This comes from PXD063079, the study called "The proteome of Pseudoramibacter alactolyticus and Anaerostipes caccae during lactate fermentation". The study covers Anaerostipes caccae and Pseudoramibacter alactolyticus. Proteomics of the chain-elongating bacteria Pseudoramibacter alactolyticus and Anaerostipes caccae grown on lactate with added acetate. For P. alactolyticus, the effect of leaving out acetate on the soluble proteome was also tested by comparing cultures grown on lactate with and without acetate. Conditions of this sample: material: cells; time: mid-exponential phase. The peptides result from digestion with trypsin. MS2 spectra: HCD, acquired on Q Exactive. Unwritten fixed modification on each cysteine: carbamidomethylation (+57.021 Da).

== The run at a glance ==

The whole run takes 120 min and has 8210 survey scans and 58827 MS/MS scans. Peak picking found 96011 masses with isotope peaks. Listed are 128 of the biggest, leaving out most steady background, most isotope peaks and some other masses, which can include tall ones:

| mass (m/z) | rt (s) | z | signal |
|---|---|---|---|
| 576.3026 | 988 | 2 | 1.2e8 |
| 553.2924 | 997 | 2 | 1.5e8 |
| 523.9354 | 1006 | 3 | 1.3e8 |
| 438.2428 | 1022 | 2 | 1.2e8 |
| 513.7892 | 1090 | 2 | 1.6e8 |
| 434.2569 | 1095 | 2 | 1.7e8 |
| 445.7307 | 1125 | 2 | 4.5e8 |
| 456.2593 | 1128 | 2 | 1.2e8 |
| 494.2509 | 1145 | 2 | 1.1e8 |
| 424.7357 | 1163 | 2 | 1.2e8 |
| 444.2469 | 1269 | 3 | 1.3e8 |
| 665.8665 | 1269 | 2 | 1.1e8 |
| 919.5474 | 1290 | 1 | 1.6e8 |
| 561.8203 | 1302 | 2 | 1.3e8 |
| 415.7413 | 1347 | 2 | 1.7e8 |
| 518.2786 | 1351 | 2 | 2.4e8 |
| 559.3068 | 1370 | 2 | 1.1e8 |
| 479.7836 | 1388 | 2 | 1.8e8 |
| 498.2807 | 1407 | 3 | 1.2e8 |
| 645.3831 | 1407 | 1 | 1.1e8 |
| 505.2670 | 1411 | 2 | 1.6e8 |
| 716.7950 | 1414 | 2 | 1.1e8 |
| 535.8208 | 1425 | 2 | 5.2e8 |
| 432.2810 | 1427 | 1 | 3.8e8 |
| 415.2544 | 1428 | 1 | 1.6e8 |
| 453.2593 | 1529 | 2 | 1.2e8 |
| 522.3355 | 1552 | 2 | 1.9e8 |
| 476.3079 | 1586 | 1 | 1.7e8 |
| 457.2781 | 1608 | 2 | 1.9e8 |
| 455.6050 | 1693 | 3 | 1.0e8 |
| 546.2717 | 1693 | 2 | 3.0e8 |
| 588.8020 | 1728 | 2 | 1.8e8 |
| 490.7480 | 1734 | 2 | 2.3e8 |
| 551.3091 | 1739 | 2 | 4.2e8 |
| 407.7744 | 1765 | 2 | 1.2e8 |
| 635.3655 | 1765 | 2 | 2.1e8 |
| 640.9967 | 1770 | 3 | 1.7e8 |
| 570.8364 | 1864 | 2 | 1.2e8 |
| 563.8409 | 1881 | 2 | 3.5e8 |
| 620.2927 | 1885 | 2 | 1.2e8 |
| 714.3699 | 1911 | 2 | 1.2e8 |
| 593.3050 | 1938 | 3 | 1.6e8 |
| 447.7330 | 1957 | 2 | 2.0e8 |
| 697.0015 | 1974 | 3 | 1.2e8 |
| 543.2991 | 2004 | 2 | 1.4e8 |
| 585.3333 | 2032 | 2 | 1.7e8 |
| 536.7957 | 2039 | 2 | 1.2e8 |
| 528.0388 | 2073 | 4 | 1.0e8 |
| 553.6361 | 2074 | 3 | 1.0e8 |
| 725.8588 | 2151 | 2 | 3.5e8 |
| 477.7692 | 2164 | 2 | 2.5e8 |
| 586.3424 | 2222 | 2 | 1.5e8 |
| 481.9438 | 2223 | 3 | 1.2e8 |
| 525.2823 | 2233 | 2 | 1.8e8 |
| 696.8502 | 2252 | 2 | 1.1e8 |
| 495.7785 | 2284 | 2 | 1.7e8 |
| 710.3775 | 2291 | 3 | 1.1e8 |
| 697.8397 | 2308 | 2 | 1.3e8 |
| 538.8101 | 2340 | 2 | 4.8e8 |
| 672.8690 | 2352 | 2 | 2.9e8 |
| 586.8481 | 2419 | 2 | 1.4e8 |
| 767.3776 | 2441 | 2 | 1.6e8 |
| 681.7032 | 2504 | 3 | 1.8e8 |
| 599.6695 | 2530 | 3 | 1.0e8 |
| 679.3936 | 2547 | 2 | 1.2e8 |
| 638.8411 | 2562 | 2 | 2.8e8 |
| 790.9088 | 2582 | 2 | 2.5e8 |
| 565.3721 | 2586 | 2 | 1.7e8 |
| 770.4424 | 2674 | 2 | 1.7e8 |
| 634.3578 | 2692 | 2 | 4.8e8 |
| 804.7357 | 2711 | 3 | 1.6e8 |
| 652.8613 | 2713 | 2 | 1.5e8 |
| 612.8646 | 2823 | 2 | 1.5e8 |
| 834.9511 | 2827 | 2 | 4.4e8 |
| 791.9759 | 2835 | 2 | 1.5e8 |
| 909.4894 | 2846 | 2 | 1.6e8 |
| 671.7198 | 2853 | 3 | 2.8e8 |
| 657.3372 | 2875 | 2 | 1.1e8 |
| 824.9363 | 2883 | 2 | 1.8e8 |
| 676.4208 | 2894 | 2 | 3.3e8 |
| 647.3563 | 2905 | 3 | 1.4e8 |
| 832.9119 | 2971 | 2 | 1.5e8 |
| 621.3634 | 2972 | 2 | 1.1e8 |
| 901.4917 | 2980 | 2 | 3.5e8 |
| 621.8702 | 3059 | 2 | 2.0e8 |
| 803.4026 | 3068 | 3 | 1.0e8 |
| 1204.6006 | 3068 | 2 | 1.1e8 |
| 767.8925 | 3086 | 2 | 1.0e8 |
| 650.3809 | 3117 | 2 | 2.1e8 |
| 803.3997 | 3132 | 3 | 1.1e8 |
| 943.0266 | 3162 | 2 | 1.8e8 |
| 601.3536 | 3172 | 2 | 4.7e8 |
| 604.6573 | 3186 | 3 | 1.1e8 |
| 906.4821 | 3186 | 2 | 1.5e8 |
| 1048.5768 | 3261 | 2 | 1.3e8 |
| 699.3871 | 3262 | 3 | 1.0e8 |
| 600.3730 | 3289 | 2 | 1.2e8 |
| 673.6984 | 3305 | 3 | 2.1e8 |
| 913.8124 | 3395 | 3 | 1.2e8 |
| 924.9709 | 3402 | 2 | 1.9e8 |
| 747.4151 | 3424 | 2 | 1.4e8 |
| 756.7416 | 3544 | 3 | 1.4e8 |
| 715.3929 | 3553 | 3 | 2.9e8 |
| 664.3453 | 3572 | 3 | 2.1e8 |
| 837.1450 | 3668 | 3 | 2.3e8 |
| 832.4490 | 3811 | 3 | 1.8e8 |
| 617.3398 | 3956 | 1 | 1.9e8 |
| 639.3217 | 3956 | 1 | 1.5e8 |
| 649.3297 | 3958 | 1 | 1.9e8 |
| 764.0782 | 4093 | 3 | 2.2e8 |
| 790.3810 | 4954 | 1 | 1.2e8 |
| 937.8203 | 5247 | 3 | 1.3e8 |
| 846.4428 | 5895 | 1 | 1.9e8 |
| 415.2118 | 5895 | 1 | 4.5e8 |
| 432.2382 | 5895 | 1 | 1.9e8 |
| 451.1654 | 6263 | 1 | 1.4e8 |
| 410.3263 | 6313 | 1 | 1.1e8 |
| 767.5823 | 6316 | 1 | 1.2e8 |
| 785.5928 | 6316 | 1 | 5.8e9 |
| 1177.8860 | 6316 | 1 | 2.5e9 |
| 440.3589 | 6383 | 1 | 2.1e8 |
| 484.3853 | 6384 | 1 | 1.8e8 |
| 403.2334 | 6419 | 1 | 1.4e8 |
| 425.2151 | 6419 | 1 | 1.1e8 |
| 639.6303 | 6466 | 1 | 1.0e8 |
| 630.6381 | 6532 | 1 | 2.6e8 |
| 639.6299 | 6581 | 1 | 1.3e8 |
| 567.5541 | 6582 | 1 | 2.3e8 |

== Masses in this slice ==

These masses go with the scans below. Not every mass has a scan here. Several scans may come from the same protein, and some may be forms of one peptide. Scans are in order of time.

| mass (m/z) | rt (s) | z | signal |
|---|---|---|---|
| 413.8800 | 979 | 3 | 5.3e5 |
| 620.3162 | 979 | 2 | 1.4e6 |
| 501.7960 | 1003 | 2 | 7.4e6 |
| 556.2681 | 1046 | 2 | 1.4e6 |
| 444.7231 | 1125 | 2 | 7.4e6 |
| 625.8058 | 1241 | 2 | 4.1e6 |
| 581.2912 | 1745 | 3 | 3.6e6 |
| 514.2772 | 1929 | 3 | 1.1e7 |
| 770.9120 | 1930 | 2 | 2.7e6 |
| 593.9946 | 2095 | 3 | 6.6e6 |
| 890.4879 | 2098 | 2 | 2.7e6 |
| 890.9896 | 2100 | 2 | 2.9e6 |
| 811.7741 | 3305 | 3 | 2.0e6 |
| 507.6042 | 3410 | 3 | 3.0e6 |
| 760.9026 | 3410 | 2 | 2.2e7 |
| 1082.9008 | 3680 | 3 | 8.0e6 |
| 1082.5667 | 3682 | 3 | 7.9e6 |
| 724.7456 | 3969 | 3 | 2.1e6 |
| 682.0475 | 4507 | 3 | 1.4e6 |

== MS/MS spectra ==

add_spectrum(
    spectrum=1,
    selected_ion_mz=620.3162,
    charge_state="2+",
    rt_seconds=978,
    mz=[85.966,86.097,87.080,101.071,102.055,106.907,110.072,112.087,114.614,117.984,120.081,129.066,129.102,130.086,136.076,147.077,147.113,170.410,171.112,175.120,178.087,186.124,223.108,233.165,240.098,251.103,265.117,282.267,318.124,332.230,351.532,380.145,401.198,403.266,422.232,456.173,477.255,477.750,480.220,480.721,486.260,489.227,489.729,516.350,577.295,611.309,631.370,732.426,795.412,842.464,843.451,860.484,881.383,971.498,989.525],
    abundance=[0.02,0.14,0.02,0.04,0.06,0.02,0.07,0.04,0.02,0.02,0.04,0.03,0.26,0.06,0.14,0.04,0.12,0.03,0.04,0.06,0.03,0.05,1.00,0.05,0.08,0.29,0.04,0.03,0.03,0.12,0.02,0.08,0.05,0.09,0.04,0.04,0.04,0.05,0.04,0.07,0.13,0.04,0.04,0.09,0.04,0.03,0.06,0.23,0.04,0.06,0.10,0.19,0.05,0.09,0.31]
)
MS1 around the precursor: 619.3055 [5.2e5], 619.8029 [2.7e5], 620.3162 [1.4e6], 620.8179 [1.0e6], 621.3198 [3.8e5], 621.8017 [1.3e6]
Interpreted peaks: 147.113: y1, 332.230: y3, 403.266: y4, 516.350: y5, 631.370: y6, 732.426: y7, 860.484: y8, 989.525: y9, 251.103: b2, 380.145: b3, 129.102: y1-H2O, 130.086: y1-NH3, 842.464: y8-H2O, 843.451: y8-NH3, 422.232: y8-NH3²⁺, 486.260: y9-H2O²⁺, 223.108: a2, 611.309: parent-H2O²⁺, 129.066: internal AG, 186.124: internal GK, 86.097: imm(L/I), 101.071: imm(Q), 102.055: imm(E), 136.076: imm(Y)
Best hit: SYEQTDLAGKK
Confidence: 0.99
Source protein: Pyridine nucleotide-disulfide oxidoreductase (ANACAC_01731, B0MDT8, Anaerostipes caccae)

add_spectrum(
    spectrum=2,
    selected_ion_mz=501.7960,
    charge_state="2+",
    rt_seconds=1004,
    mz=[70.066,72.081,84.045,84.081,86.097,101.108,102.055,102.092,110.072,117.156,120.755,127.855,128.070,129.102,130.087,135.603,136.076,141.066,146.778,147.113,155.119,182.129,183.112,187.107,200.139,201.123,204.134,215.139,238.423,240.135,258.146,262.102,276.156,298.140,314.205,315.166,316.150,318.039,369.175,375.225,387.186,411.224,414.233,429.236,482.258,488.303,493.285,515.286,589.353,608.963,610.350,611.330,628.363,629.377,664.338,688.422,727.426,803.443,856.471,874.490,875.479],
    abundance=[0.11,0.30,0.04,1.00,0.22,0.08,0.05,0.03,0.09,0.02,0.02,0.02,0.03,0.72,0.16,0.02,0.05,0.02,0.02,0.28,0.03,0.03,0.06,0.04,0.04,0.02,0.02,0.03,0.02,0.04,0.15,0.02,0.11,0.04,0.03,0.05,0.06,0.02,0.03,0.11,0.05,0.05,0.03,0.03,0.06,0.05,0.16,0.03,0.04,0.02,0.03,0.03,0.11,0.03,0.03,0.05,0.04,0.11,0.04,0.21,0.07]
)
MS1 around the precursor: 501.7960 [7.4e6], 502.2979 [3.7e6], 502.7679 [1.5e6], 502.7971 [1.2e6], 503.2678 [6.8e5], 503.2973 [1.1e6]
Interpreted peaks: 147.113: y1, 276.156: y2, 375.225: y3, 488.303: y4, 589.353: y5, 688.422: y6, 803.443: y7, 874.490: y8, 200.139: b2, 315.166: b3, 414.233: b4, 515.286: b5, 258.146: b5²⁺, 628.363: b6, 727.426: b7, 856.471: b8, 129.102: y1-H2O, 130.087: y1-NH3, 429.236: y8-NH3²⁺, 182.129: b2-H2O, 183.112: b2-NH3, 298.140: b3-NH3, 610.350: b6-H2O, 611.330: b6-NH3, 101.108: a1, 493.285: parent-NH3²⁺, 201.123: internal VT, 215.139: internal TI, 314.205: internal VTI, 316.150: internal DVT, 387.186: internal ADVT, 72.081: imm(V), 84.045: imm(E-H2O), 84.081: imm(K-NH3), 86.097: imm(L/I), 102.055: imm(E)
Best hit: KADVTIVEK
Confidence: 0.99
Source protein: Pyridine nucleotide-disulfide oxidoreductase (ANACAC_01731, B0MDT8, Anaerostipes caccae)

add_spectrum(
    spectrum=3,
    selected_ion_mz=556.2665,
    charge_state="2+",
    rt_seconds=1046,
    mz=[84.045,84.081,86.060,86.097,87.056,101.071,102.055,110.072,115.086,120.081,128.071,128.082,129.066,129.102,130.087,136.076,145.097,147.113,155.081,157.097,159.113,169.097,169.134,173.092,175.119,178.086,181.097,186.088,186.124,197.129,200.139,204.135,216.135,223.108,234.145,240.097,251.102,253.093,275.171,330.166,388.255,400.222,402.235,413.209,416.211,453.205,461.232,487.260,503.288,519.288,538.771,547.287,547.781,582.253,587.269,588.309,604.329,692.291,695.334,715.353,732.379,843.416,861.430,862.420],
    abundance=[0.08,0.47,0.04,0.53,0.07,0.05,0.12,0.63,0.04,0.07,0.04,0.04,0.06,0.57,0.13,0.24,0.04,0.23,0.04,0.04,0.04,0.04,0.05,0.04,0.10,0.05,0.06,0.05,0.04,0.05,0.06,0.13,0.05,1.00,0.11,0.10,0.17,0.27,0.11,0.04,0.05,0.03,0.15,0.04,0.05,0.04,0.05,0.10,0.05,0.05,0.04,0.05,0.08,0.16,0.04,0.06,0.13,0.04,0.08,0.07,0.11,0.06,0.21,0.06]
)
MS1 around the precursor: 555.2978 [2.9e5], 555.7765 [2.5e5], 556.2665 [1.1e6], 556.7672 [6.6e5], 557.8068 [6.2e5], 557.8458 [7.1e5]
Relative to scan 1, this peptide measures about 128.10 Da lighter. The peaks in common include scan 1's b2 and y1. Shifted by that mass: that scan's y3 to 204.135 (y2 here), y4 to 275.171 (y3 here), y5 to 388.255 (y4 here), y7 to 604.329 (y6 here), y8 to 732.379 (y7 here).
Interpreted peaks: 147.113: y1, 204.135: y2, 275.171: y3, 388.255: y4, 503.288: y5, 604.329: y6, 732.379: y7, 861.430: y8, 251.102: b2, 129.102: y1-H2O, 130.087: y1-NH3, 186.124: y2-H2O, 715.353: y7-NH3, 843.416: y8-H2O, 223.108: a2, 129.066: internal AG, 330.166: internal TDL, 84.045: imm(E-H2O), 84.081: imm(K-NH3), 86.097: imm(L/I), 101.071: imm(Q), 102.055: imm(E), 136.076: imm(Y)
Best hit: SYEQTDLAGK
Confidence: 0.99
Source protein: Pyridine nucleotide-disulfide oxidoreductase (ANACAC_01731, B0MDT8, Anaerostipes caccae)

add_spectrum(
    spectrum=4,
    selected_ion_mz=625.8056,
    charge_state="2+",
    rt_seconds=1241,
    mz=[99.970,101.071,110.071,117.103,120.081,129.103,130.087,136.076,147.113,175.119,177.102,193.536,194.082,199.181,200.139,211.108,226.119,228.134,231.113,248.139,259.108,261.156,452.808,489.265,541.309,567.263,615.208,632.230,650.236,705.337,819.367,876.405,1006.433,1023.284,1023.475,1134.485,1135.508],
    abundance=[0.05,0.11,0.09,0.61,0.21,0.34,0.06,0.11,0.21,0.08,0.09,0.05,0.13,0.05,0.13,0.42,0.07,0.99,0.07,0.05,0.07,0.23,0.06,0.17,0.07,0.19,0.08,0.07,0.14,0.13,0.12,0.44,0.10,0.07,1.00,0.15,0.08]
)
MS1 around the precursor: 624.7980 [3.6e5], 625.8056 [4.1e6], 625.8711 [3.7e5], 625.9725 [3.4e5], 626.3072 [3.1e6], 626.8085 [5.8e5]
Interpreted peaks: 147.113: y1, 261.156: y2, 489.265: y4, 705.337: y6, 876.405: y8, 1023.475: y9, 228.134: b2, 129.103: y1-H2O, 130.087: y1-NH3, 567.263: y10-H2O²⁺, 211.108: b2-NH3, 200.139: a2, 101.071: imm(Q), 120.081: imm(F)
Best hit: VQFGNTDDINK
Confidence: 0.99
Source protein: Pyridine nucleotide-disulfide oxidoreductase (ANACAC_01731, B0MDT8, Anaerostipes caccae)

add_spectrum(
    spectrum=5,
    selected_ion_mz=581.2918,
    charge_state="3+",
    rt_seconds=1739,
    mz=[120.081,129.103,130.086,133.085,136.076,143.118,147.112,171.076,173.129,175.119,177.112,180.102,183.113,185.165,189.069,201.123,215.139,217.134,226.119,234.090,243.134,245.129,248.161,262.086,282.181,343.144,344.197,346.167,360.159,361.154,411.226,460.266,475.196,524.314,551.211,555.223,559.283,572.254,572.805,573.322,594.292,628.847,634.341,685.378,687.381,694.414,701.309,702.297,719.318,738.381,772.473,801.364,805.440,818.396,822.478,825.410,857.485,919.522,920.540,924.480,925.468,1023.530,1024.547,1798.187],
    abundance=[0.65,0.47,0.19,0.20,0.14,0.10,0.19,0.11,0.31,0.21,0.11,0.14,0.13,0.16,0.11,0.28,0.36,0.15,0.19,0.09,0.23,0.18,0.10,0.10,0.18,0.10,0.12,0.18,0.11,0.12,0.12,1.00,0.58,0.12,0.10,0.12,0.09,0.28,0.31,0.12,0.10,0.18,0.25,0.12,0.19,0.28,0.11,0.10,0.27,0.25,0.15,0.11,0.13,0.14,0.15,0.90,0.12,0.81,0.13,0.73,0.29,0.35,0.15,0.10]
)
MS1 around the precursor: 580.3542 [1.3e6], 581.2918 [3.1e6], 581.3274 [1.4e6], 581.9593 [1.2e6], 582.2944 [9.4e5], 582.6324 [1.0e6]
Interpreted peaks: 147.112: y1, 738.381: y6, 825.410: y7, 924.480: y8, 1023.530: y9, 634.341: y11²⁺, 262.086: b2, 361.154: b3, 475.196: b4, 572.254: b5, 719.318: b6, 818.396: b7, 129.103: y1-H2O, 130.086: y1-NH3, 343.144: b3-H2O, 555.223: b5-NH3, 701.309: b6-H2O, 702.297: b6-NH3, 801.364: b7-NH3, 234.090: a2, 344.197: internal PFV, 120.081: imm(F), 136.076: imm(Y)
Best hit: CTVNPFVVSGENYKK
Confidence: 0.99
Source protein: Pyridine nucleotide-disulfide oxidoreductase (ANACAC_01731, B0MDT8, Anaerostipes caccae)

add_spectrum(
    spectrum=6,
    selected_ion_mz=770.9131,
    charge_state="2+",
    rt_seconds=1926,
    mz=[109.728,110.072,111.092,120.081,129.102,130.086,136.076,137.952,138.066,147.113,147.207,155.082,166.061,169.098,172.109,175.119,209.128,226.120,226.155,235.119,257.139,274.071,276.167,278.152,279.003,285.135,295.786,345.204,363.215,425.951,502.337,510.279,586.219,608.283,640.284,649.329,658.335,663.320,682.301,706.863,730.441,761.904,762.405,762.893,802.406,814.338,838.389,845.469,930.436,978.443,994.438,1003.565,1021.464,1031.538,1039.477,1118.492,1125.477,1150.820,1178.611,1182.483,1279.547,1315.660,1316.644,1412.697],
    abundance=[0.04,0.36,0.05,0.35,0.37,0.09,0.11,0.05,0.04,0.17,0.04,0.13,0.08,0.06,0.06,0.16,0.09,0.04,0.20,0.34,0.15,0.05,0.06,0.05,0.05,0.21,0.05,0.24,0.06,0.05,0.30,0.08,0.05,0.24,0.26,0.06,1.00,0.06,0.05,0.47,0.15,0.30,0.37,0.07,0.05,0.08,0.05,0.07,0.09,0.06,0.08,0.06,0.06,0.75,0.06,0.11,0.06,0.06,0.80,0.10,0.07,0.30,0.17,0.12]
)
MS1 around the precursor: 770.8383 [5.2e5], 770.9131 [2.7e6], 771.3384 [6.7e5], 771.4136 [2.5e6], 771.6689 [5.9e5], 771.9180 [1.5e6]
Interpreted peaks: 175.119: y1, 276.167: y2, 502.337: y4, 730.441: y6, 845.469: y7, 1031.538: y9, 1178.611: y10, 1315.660: y11, 658.335: y11²⁺, 1412.697: y12, 706.863: y12²⁺, 226.155: b2, 363.215: b3, 510.279: b4, 1039.477: b9, 649.329: y11-H2O²⁺, 209.128: b2-NH3, 345.204: b3-H2O, 1021.464: b9-H2O, 761.904: parent-H2O²⁺, 762.405: parent-NH3²⁺, 235.119: internal PH, 257.139: internal HF-CO, 285.135: internal HF, 110.072: imm(H), 120.081: imm(F)
Best hit: KPHFGEDLDLITR
Confidence: 0.99
Source protein: Pyridine nucleotide-disulfide oxidoreductase (ANACAC_01731, B0MDT8, Anaerostipes caccae)

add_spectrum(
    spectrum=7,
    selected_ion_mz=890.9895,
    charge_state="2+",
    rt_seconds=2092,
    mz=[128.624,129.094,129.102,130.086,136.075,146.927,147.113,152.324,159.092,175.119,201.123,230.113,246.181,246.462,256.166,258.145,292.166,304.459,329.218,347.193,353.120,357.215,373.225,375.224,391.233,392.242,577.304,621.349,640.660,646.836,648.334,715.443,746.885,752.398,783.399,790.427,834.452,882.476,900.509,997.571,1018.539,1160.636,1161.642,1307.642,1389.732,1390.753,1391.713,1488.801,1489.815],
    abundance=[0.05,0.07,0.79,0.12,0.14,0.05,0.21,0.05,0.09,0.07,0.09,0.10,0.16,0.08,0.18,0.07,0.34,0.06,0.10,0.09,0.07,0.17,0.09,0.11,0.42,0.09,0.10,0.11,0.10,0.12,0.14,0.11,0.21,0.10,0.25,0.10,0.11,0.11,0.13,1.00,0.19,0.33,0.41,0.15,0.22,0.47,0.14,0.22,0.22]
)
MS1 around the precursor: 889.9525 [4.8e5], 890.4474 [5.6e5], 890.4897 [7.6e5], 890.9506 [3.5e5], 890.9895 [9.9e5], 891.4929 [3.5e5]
Interpreted peaks: 147.113: y1, 246.181: y2, 375.224: y3, 715.443: y6, 900.509: y8, 997.571: y9, 1160.636: y10, 1389.732: y12, 1488.801: y13, 292.166: b2, 391.233: b3, 783.399: b6, 646.836: b11²⁺, 129.102: y1-H2O, 130.086: y1-NH3, 357.215: y3-H2O, 373.225: b3-H2O, 201.123: internal VT, 230.113: internal TQ, 329.218: internal KVT, 136.075: imm(Y), 1161.642: y10 iso1, 1489.815: y13 iso1
Best hit: YKVTQYPNANLLEVK as its M+1 isotope
Confidence: 0.99
Source protein: Pyridine nucleotide-disulfide oxidoreductase (ANACAC_01731, B0MDT8, Anaerostipes caccae)

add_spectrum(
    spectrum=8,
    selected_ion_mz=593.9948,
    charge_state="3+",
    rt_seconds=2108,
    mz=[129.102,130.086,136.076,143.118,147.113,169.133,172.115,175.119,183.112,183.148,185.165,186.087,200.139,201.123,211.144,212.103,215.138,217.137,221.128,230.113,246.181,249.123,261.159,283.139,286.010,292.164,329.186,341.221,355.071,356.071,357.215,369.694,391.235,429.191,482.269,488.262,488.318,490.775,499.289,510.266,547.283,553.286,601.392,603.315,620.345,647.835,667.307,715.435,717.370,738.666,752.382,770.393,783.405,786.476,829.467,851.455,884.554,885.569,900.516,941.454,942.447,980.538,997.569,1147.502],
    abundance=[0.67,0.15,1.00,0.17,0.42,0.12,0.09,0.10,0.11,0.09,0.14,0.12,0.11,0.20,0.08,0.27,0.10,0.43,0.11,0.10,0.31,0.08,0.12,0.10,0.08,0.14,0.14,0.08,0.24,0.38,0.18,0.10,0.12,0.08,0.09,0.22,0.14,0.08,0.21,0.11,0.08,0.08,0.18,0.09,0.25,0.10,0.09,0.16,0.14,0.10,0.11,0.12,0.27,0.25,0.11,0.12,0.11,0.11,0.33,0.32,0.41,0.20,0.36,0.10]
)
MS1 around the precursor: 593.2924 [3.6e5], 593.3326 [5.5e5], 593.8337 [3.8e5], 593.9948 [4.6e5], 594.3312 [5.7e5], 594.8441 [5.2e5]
Interpreted peaks: 147.113: y1, 246.181: y2, 601.392: y5, 715.435: y6, 786.476: y7, 900.516: y8, 997.569: y9, 499.289: y9²⁺, 292.164: b2, 391.235: b3, 620.345: b5, 783.405: b6, 129.102: y1-H2O, 130.086: y1-NH3, 357.215: y3-H2O, 980.538: y9-NH3, 490.775: y9-NH3²⁺, 603.315: b5-NH3, 183.112: internal VT-H2O, 186.087: internal NA, 201.123: internal VT, 212.103: internal PN, 230.113: internal TQ, 283.139: internal PNA, 341.221: internal NLL, 510.266: internal PNANL, 136.076: imm(Y)
Best hit: YKVTQYPNANLLEVK
Confidence: 0.99
Source protein: Pyridine nucleotide-disulfide oxidoreductase (ANACAC_01731, B0MDT8, Anaerostipes caccae)

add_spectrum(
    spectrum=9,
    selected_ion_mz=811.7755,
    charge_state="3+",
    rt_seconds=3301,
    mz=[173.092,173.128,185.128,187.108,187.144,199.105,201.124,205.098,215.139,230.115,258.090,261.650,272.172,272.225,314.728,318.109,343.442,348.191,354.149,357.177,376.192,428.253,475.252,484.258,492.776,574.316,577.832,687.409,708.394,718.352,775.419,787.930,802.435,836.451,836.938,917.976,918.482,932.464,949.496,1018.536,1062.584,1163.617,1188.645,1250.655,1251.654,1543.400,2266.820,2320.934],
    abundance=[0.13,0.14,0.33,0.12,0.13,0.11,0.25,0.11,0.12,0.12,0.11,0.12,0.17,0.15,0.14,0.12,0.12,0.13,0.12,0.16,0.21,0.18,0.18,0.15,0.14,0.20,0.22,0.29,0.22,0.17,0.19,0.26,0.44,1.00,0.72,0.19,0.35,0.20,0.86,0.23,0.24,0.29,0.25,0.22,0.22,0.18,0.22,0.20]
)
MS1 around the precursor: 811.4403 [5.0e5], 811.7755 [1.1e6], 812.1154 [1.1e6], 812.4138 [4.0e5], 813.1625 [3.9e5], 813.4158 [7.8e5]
Interpreted peaks: 475.252: y4, 574.316: y5, 687.409: y6, 802.435: y7, 949.496: y8, 1062.584: y9, 1163.617: y10, 1250.655: y11, 428.253: b4, 932.464: y8-NH3, 1251.654: b12-H2O, 357.177: internal ENL
Best hit: GLKENLEKGNVSTIFDLVDNVK as its M+1 isotope
Confidence: 0.90
Source protein: Pyridine nucleotide-disulfide oxidoreductase (ANACAC_01731, B0MDT8, Anaerostipes caccae)

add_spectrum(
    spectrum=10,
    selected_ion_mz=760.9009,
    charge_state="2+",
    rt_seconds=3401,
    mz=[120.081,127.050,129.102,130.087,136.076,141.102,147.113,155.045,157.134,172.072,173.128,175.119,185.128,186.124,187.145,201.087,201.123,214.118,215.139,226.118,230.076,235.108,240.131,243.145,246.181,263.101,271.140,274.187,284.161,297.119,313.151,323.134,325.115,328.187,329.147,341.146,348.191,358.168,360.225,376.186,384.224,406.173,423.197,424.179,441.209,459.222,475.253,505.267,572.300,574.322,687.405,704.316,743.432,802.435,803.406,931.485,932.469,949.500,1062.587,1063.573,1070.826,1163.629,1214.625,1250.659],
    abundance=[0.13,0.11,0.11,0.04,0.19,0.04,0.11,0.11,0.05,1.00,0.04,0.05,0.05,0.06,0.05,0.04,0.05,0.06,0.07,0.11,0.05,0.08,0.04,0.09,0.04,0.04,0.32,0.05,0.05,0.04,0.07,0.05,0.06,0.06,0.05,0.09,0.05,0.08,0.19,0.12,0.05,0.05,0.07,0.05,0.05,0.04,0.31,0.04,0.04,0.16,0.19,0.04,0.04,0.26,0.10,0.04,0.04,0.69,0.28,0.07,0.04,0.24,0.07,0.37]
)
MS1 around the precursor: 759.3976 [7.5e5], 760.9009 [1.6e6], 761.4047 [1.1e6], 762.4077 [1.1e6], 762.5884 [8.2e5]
Interpreted peaks: 147.113: y1, 246.181: y2, 360.225: y3, 475.253: y4, 574.322: y5, 687.405: y6, 802.435: y7, 949.500: y8, 1062.587: y9, 1163.629: y10, 1250.659: y11, 172.072: b2, 271.140: b3, 358.168: b4, 459.222: b5, 572.300: b6, 129.102: y1-H2O, 130.087: y1-NH3, 931.485: y8-H2O, 932.469: y8-NH3, 155.045: b2-NH3, 341.146: b4-NH3, 441.209: b5-H2O, 243.145: a3, 186.124: internal NV-CO, 187.145: internal TI-CO, 214.118: internal NV, 215.139: internal TI, 230.076: internal DN, 235.108: internal FD-CO, 263.101: internal FD, 328.187: internal DLV, 329.147: internal VDN, 376.186: internal IFD, 120.081: imm(F)
Best hit: GNVSTIFDLVDNVK
Confidence: 0.99
Source protein: Pyridine nucleotide-disulfide oxidoreductase (ANACAC_01731, B0MDT8, Anaerostipes caccae)

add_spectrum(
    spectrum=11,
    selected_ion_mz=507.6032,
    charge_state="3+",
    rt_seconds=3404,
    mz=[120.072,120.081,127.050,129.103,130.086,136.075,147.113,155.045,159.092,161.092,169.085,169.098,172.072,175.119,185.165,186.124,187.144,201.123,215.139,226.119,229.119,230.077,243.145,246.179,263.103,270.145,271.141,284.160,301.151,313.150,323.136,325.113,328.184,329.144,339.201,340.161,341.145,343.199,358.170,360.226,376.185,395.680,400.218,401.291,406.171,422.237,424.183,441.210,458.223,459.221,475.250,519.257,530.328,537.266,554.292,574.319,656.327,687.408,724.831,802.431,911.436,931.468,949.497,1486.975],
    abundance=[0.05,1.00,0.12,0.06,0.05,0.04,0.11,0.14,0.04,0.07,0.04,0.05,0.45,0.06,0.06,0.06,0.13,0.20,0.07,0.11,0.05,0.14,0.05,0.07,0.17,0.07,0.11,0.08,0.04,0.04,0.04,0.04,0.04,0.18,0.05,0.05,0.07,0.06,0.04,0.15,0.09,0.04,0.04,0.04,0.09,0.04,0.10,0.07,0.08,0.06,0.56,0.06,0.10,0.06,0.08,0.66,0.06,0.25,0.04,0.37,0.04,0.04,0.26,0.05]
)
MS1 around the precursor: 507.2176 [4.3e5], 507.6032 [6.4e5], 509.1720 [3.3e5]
The same neutral mass as scan 10, in a different charge state and at about the same time. The peaks in common include that scan's y1, y2, y3, y4, y5, y6, y7 and y8.
Interpreted peaks: 147.113: y1, 246.179: y2, 360.226: y3, 475.250: y4, 574.319: y5, 687.408: y6, 802.431: y7, 949.497: y8, 172.072: b2, 271.141: b3, 358.170: b4, 459.221: b5, 129.103: y1-H2O, 130.086: y1-NH3, 343.199: y3-NH3, 458.223: y4-NH3, 155.045: b2-NH3, 340.161: b4-H2O, 341.145: b4-NH3, 441.210: b5-H2O, 554.292: b6-H2O, 243.145: a3, 187.144: internal TI-CO, 201.123: internal DL-CO, 215.139: internal TI, 229.119: internal DL, 230.077: internal DN, 263.103: internal FD, 301.151: internal NVS, 328.184: internal DLV, 329.144: internal VDN, 376.185: internal IFD, 120.081: imm(F)
Best hit: GNVSTIFDLVDNVK
Confidence: 0.99
Source protein: Pyridine nucleotide-disulfide oxidoreductase (ANACAC_01731, B0MDT8, Anaerostipes caccae)

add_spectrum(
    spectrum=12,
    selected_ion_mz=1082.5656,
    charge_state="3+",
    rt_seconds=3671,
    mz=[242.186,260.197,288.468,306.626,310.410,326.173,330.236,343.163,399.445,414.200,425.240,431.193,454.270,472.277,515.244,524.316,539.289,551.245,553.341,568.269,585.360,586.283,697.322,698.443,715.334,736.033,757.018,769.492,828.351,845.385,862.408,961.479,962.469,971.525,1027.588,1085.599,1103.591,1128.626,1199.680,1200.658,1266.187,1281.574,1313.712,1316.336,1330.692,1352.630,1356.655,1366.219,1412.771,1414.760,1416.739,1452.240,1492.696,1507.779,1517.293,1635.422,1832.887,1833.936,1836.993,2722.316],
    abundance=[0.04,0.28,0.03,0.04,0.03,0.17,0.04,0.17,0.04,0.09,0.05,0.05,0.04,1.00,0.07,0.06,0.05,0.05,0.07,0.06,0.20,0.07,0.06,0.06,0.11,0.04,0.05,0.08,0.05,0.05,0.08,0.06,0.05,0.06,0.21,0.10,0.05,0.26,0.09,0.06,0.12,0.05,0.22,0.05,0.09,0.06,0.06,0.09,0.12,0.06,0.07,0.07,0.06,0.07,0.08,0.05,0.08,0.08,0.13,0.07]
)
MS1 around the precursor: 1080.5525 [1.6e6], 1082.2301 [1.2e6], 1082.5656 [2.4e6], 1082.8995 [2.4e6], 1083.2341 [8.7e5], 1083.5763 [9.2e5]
Interpreted peaks: nothing assigned
Best hit: unidentified

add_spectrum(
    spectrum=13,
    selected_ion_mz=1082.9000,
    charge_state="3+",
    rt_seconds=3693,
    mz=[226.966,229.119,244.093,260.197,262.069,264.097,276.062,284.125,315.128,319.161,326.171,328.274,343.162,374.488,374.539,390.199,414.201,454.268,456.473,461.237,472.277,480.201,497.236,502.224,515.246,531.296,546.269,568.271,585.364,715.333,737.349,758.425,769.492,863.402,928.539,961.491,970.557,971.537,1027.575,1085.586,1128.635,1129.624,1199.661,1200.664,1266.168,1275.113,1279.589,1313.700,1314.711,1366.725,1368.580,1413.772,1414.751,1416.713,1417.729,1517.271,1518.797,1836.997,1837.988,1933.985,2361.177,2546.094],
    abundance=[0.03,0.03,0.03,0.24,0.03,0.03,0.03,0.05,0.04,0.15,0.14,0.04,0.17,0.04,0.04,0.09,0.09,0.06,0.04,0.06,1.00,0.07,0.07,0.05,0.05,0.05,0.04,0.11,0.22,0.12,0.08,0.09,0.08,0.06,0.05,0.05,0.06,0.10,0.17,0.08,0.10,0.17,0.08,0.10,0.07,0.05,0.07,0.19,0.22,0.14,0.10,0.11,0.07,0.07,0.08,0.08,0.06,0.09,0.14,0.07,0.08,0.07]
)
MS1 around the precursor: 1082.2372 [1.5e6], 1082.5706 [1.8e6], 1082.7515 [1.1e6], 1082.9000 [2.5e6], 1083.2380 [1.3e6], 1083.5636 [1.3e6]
Interpreted peaks: 260.197: y2, 472.277: y4, 585.364: y5, 769.492: y7, 970.557: y9, 1027.575: y10, 1128.635: y11, 1199.661: y12, 1314.711: y13, 1413.772: y14, 1837.988: y18, 1085.586: y21²⁺, 1266.168: y24²⁺, 1416.713: y27²⁺, 343.162: b3, 414.201: b4, 515.246: b5, 715.333: b7, 454.268: y4-H2O, 497.236: b5-H2O, 568.271: b6-H2O, 229.119: internal VE, 326.171: internal PDI, 1200.664: y12 iso1
Best hit: NVEATAEFVDGFKPDIVVN[+0.9840]ATGSNALLPDIK as its M+1 isotope
Confidence: 0.90
Source protein: Pyridine nucleotide-disulfide oxidoreductase (ANACAC_01731, B0MDT8, Anaerostipes caccae)

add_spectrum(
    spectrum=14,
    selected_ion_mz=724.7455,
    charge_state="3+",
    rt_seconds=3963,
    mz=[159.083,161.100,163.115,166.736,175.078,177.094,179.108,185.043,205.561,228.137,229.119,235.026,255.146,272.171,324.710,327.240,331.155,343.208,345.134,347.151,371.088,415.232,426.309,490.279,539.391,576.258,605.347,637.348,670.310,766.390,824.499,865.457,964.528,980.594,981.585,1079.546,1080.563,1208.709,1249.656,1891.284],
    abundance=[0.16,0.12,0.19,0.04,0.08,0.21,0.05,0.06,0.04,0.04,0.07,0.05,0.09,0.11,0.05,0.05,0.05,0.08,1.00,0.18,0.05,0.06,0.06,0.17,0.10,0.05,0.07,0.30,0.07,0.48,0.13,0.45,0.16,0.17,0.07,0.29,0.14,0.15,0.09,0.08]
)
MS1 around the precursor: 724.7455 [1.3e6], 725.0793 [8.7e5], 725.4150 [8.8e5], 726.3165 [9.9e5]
Interpreted peaks: 272.171: y2, 343.208: y3, 490.279: y4, 637.348: y5, 766.390: y6, 865.457: y7, 964.528: y8, 1079.546: y9, 1249.656: y11, 327.240: b3, 426.309: b4, 539.391: b5, 824.499: b9, 980.594: b11, 1208.709: b13, 255.146: y2-NH3, 228.137: internal IGG, 229.119: internal LD
Best hit: KVVVIGGGNVGLDVVEFFAPR
Confidence: 0.99
Source protein: Pyridine nucleotide-disulfide oxidoreductase (ANACAC_01731, B0MDT8, Anaerostipes caccae)

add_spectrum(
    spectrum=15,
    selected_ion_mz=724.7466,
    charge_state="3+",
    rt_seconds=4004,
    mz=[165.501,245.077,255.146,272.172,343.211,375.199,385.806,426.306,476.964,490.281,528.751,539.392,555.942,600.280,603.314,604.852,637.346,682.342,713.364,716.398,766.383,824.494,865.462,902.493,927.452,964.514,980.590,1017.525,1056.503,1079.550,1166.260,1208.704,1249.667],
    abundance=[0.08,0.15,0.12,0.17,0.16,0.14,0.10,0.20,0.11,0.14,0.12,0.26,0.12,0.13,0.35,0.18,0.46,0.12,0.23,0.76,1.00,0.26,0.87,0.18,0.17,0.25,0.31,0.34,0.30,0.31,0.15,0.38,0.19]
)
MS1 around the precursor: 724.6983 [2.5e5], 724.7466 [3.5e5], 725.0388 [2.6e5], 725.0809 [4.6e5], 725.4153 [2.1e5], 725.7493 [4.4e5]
Same precursor as scan 14. Recurring here: that scan's y3, y4, y5, y6, y7, y8, y9 and y11.
Interpreted peaks: 272.172: y2, 343.211: y3, 490.281: y4, 637.346: y5, 766.383: y6, 865.462: y7, 964.514: y8, 1079.550: y9, 1249.667: y11, 426.306: b4, 539.392: b5, 824.494: b9, 980.590: b11, 1208.704: b13, 604.852: b13²⁺, 255.146: y2-NH3
Best hit: KVVVIGGGNVGLDVVEFFAPR
Confidence: 0.99
Source protein: Pyridine nucleotide-disulfide oxidoreductase (ANACAC_01731, B0MDT8, Anaerostipes caccae)

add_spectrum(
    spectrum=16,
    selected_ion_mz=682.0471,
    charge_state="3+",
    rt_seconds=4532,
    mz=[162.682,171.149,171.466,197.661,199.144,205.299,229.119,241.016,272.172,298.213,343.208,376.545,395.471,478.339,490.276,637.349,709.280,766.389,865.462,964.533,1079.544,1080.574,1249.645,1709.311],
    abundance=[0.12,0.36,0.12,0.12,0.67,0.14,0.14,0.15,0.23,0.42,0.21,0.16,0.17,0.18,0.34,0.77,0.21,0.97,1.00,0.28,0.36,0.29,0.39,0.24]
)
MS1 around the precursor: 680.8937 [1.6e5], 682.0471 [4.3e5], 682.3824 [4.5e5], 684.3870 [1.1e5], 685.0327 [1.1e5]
Relative to scan 14, the neutral mass is about 128.10 Da lighter. The peaks in common include that scan's y3, y4, y5, y6, y7, y8, y9 and y11. Shifted by that mass: that scan's b3 to 199.144 (b2 here), b4 to 298.213 (b3 here).
Interpreted peaks: 272.172: y2, 343.208: y3, 490.276: y4, 637.349: y5, 766.389: y6, 865.462: y7, 964.533: y8, 1079.544: y9, 1249.645: y11, 199.144: b2, 298.213: b3, 171.149: a2, 229.119: internal LD
Best hit: VVVIGGGNVGLDVVEFFAPR
Confidence: 0.99
Source protein: Pyridine nucleotide-disulfide oxidoreductase (ANACAC_01731, B0MDT8, Anaerostipes caccae)

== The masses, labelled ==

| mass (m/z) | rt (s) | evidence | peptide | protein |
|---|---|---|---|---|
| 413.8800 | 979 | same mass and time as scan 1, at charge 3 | SYEQTDLAGKK | Pyridine nucleotide-disulfide oxidoreductase (B0MDT8) |
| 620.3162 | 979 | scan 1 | SYEQTDLAGKK | Pyridine nucleotide-disulfide oxidoreductase (B0MDT8) |
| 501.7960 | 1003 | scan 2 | KADVTIVEK | Pyridine nucleotide-disulfide oxidoreductase (B0MDT8) |
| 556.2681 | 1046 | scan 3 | SYEQTDLAGK | Pyridine nucleotide-disulfide oxidoreductase (B0MDT8) |
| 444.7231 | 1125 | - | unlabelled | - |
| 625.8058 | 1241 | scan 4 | VQFGNTDDINK | Pyridine nucleotide-disulfide oxidoreductase (B0MDT8) |
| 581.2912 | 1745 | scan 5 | CTVNPFVVSGENYKK | Pyridine nucleotide-disulfide oxidoreductase (B0MDT8) |
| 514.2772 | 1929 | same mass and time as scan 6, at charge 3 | KPHFGEDLDLITR | Pyridine nucleotide-disulfide oxidoreductase (B0MDT8) |
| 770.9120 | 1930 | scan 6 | KPHFGEDLDLITR | Pyridine nucleotide-disulfide oxidoreductase (B0MDT8) |
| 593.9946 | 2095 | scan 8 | YKVTQYPNANLLEVK | Pyridine nucleotide-disulfide oxidoreductase (B0MDT8) |
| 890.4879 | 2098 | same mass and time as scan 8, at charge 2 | YKVTQYPNANLLEVK | Pyridine nucleotide-disulfide oxidoreductase (B0MDT8) |
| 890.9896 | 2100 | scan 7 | YKVTQYPNANLLEVK as its M+1 isotope | Pyridine nucleotide-disulfide oxidoreductase (B0MDT8) |
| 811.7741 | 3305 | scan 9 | GLKENLEKGNVSTIFDLVDNVK as its M+1 isotope | Pyridine nucleotide-disulfide oxidoreductase (B0MDT8) |
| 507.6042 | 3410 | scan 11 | GNVSTIFDLVDNVK | Pyridine nucleotide-disulfide oxidoreductase (B0MDT8) |
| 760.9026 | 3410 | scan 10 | GNVSTIFDLVDNVK | Pyridine nucleotide-disulfide oxidoreductase (B0MDT8) |
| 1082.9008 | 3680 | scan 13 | NVEATAEFVDGFKPDIVVN[+0.9840]ATGSNALLPDIK as its M+1 isotope | Pyridine nucleotide-disulfide oxidoreductase (B0MDT8) |
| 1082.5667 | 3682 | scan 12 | unlabelled | - |
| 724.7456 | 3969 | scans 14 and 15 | KVVVIGGGNVGLDVVEFFAPR | Pyridine nucleotide-disulfide oxidoreductase (B0MDT8) |
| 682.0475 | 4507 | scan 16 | VVVIGGGNVGLDVVEFFAPR | Pyridine nucleotide-disulfide oxidoreductase (B0MDT8) |

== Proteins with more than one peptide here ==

- Scans 1, 2, 3, 4, 5, 6, 7, 8, 9, 10, 11, 13, 14, 15 and 16: 12 peptides of Pyridine nucleotide-disulfide oxidoreductase (ANACAC_01731, B0MDT8, Anaerostipes caccae). These scans cover residues 338-348, 367-381, 460-565 and 575-589 of its 668 residues.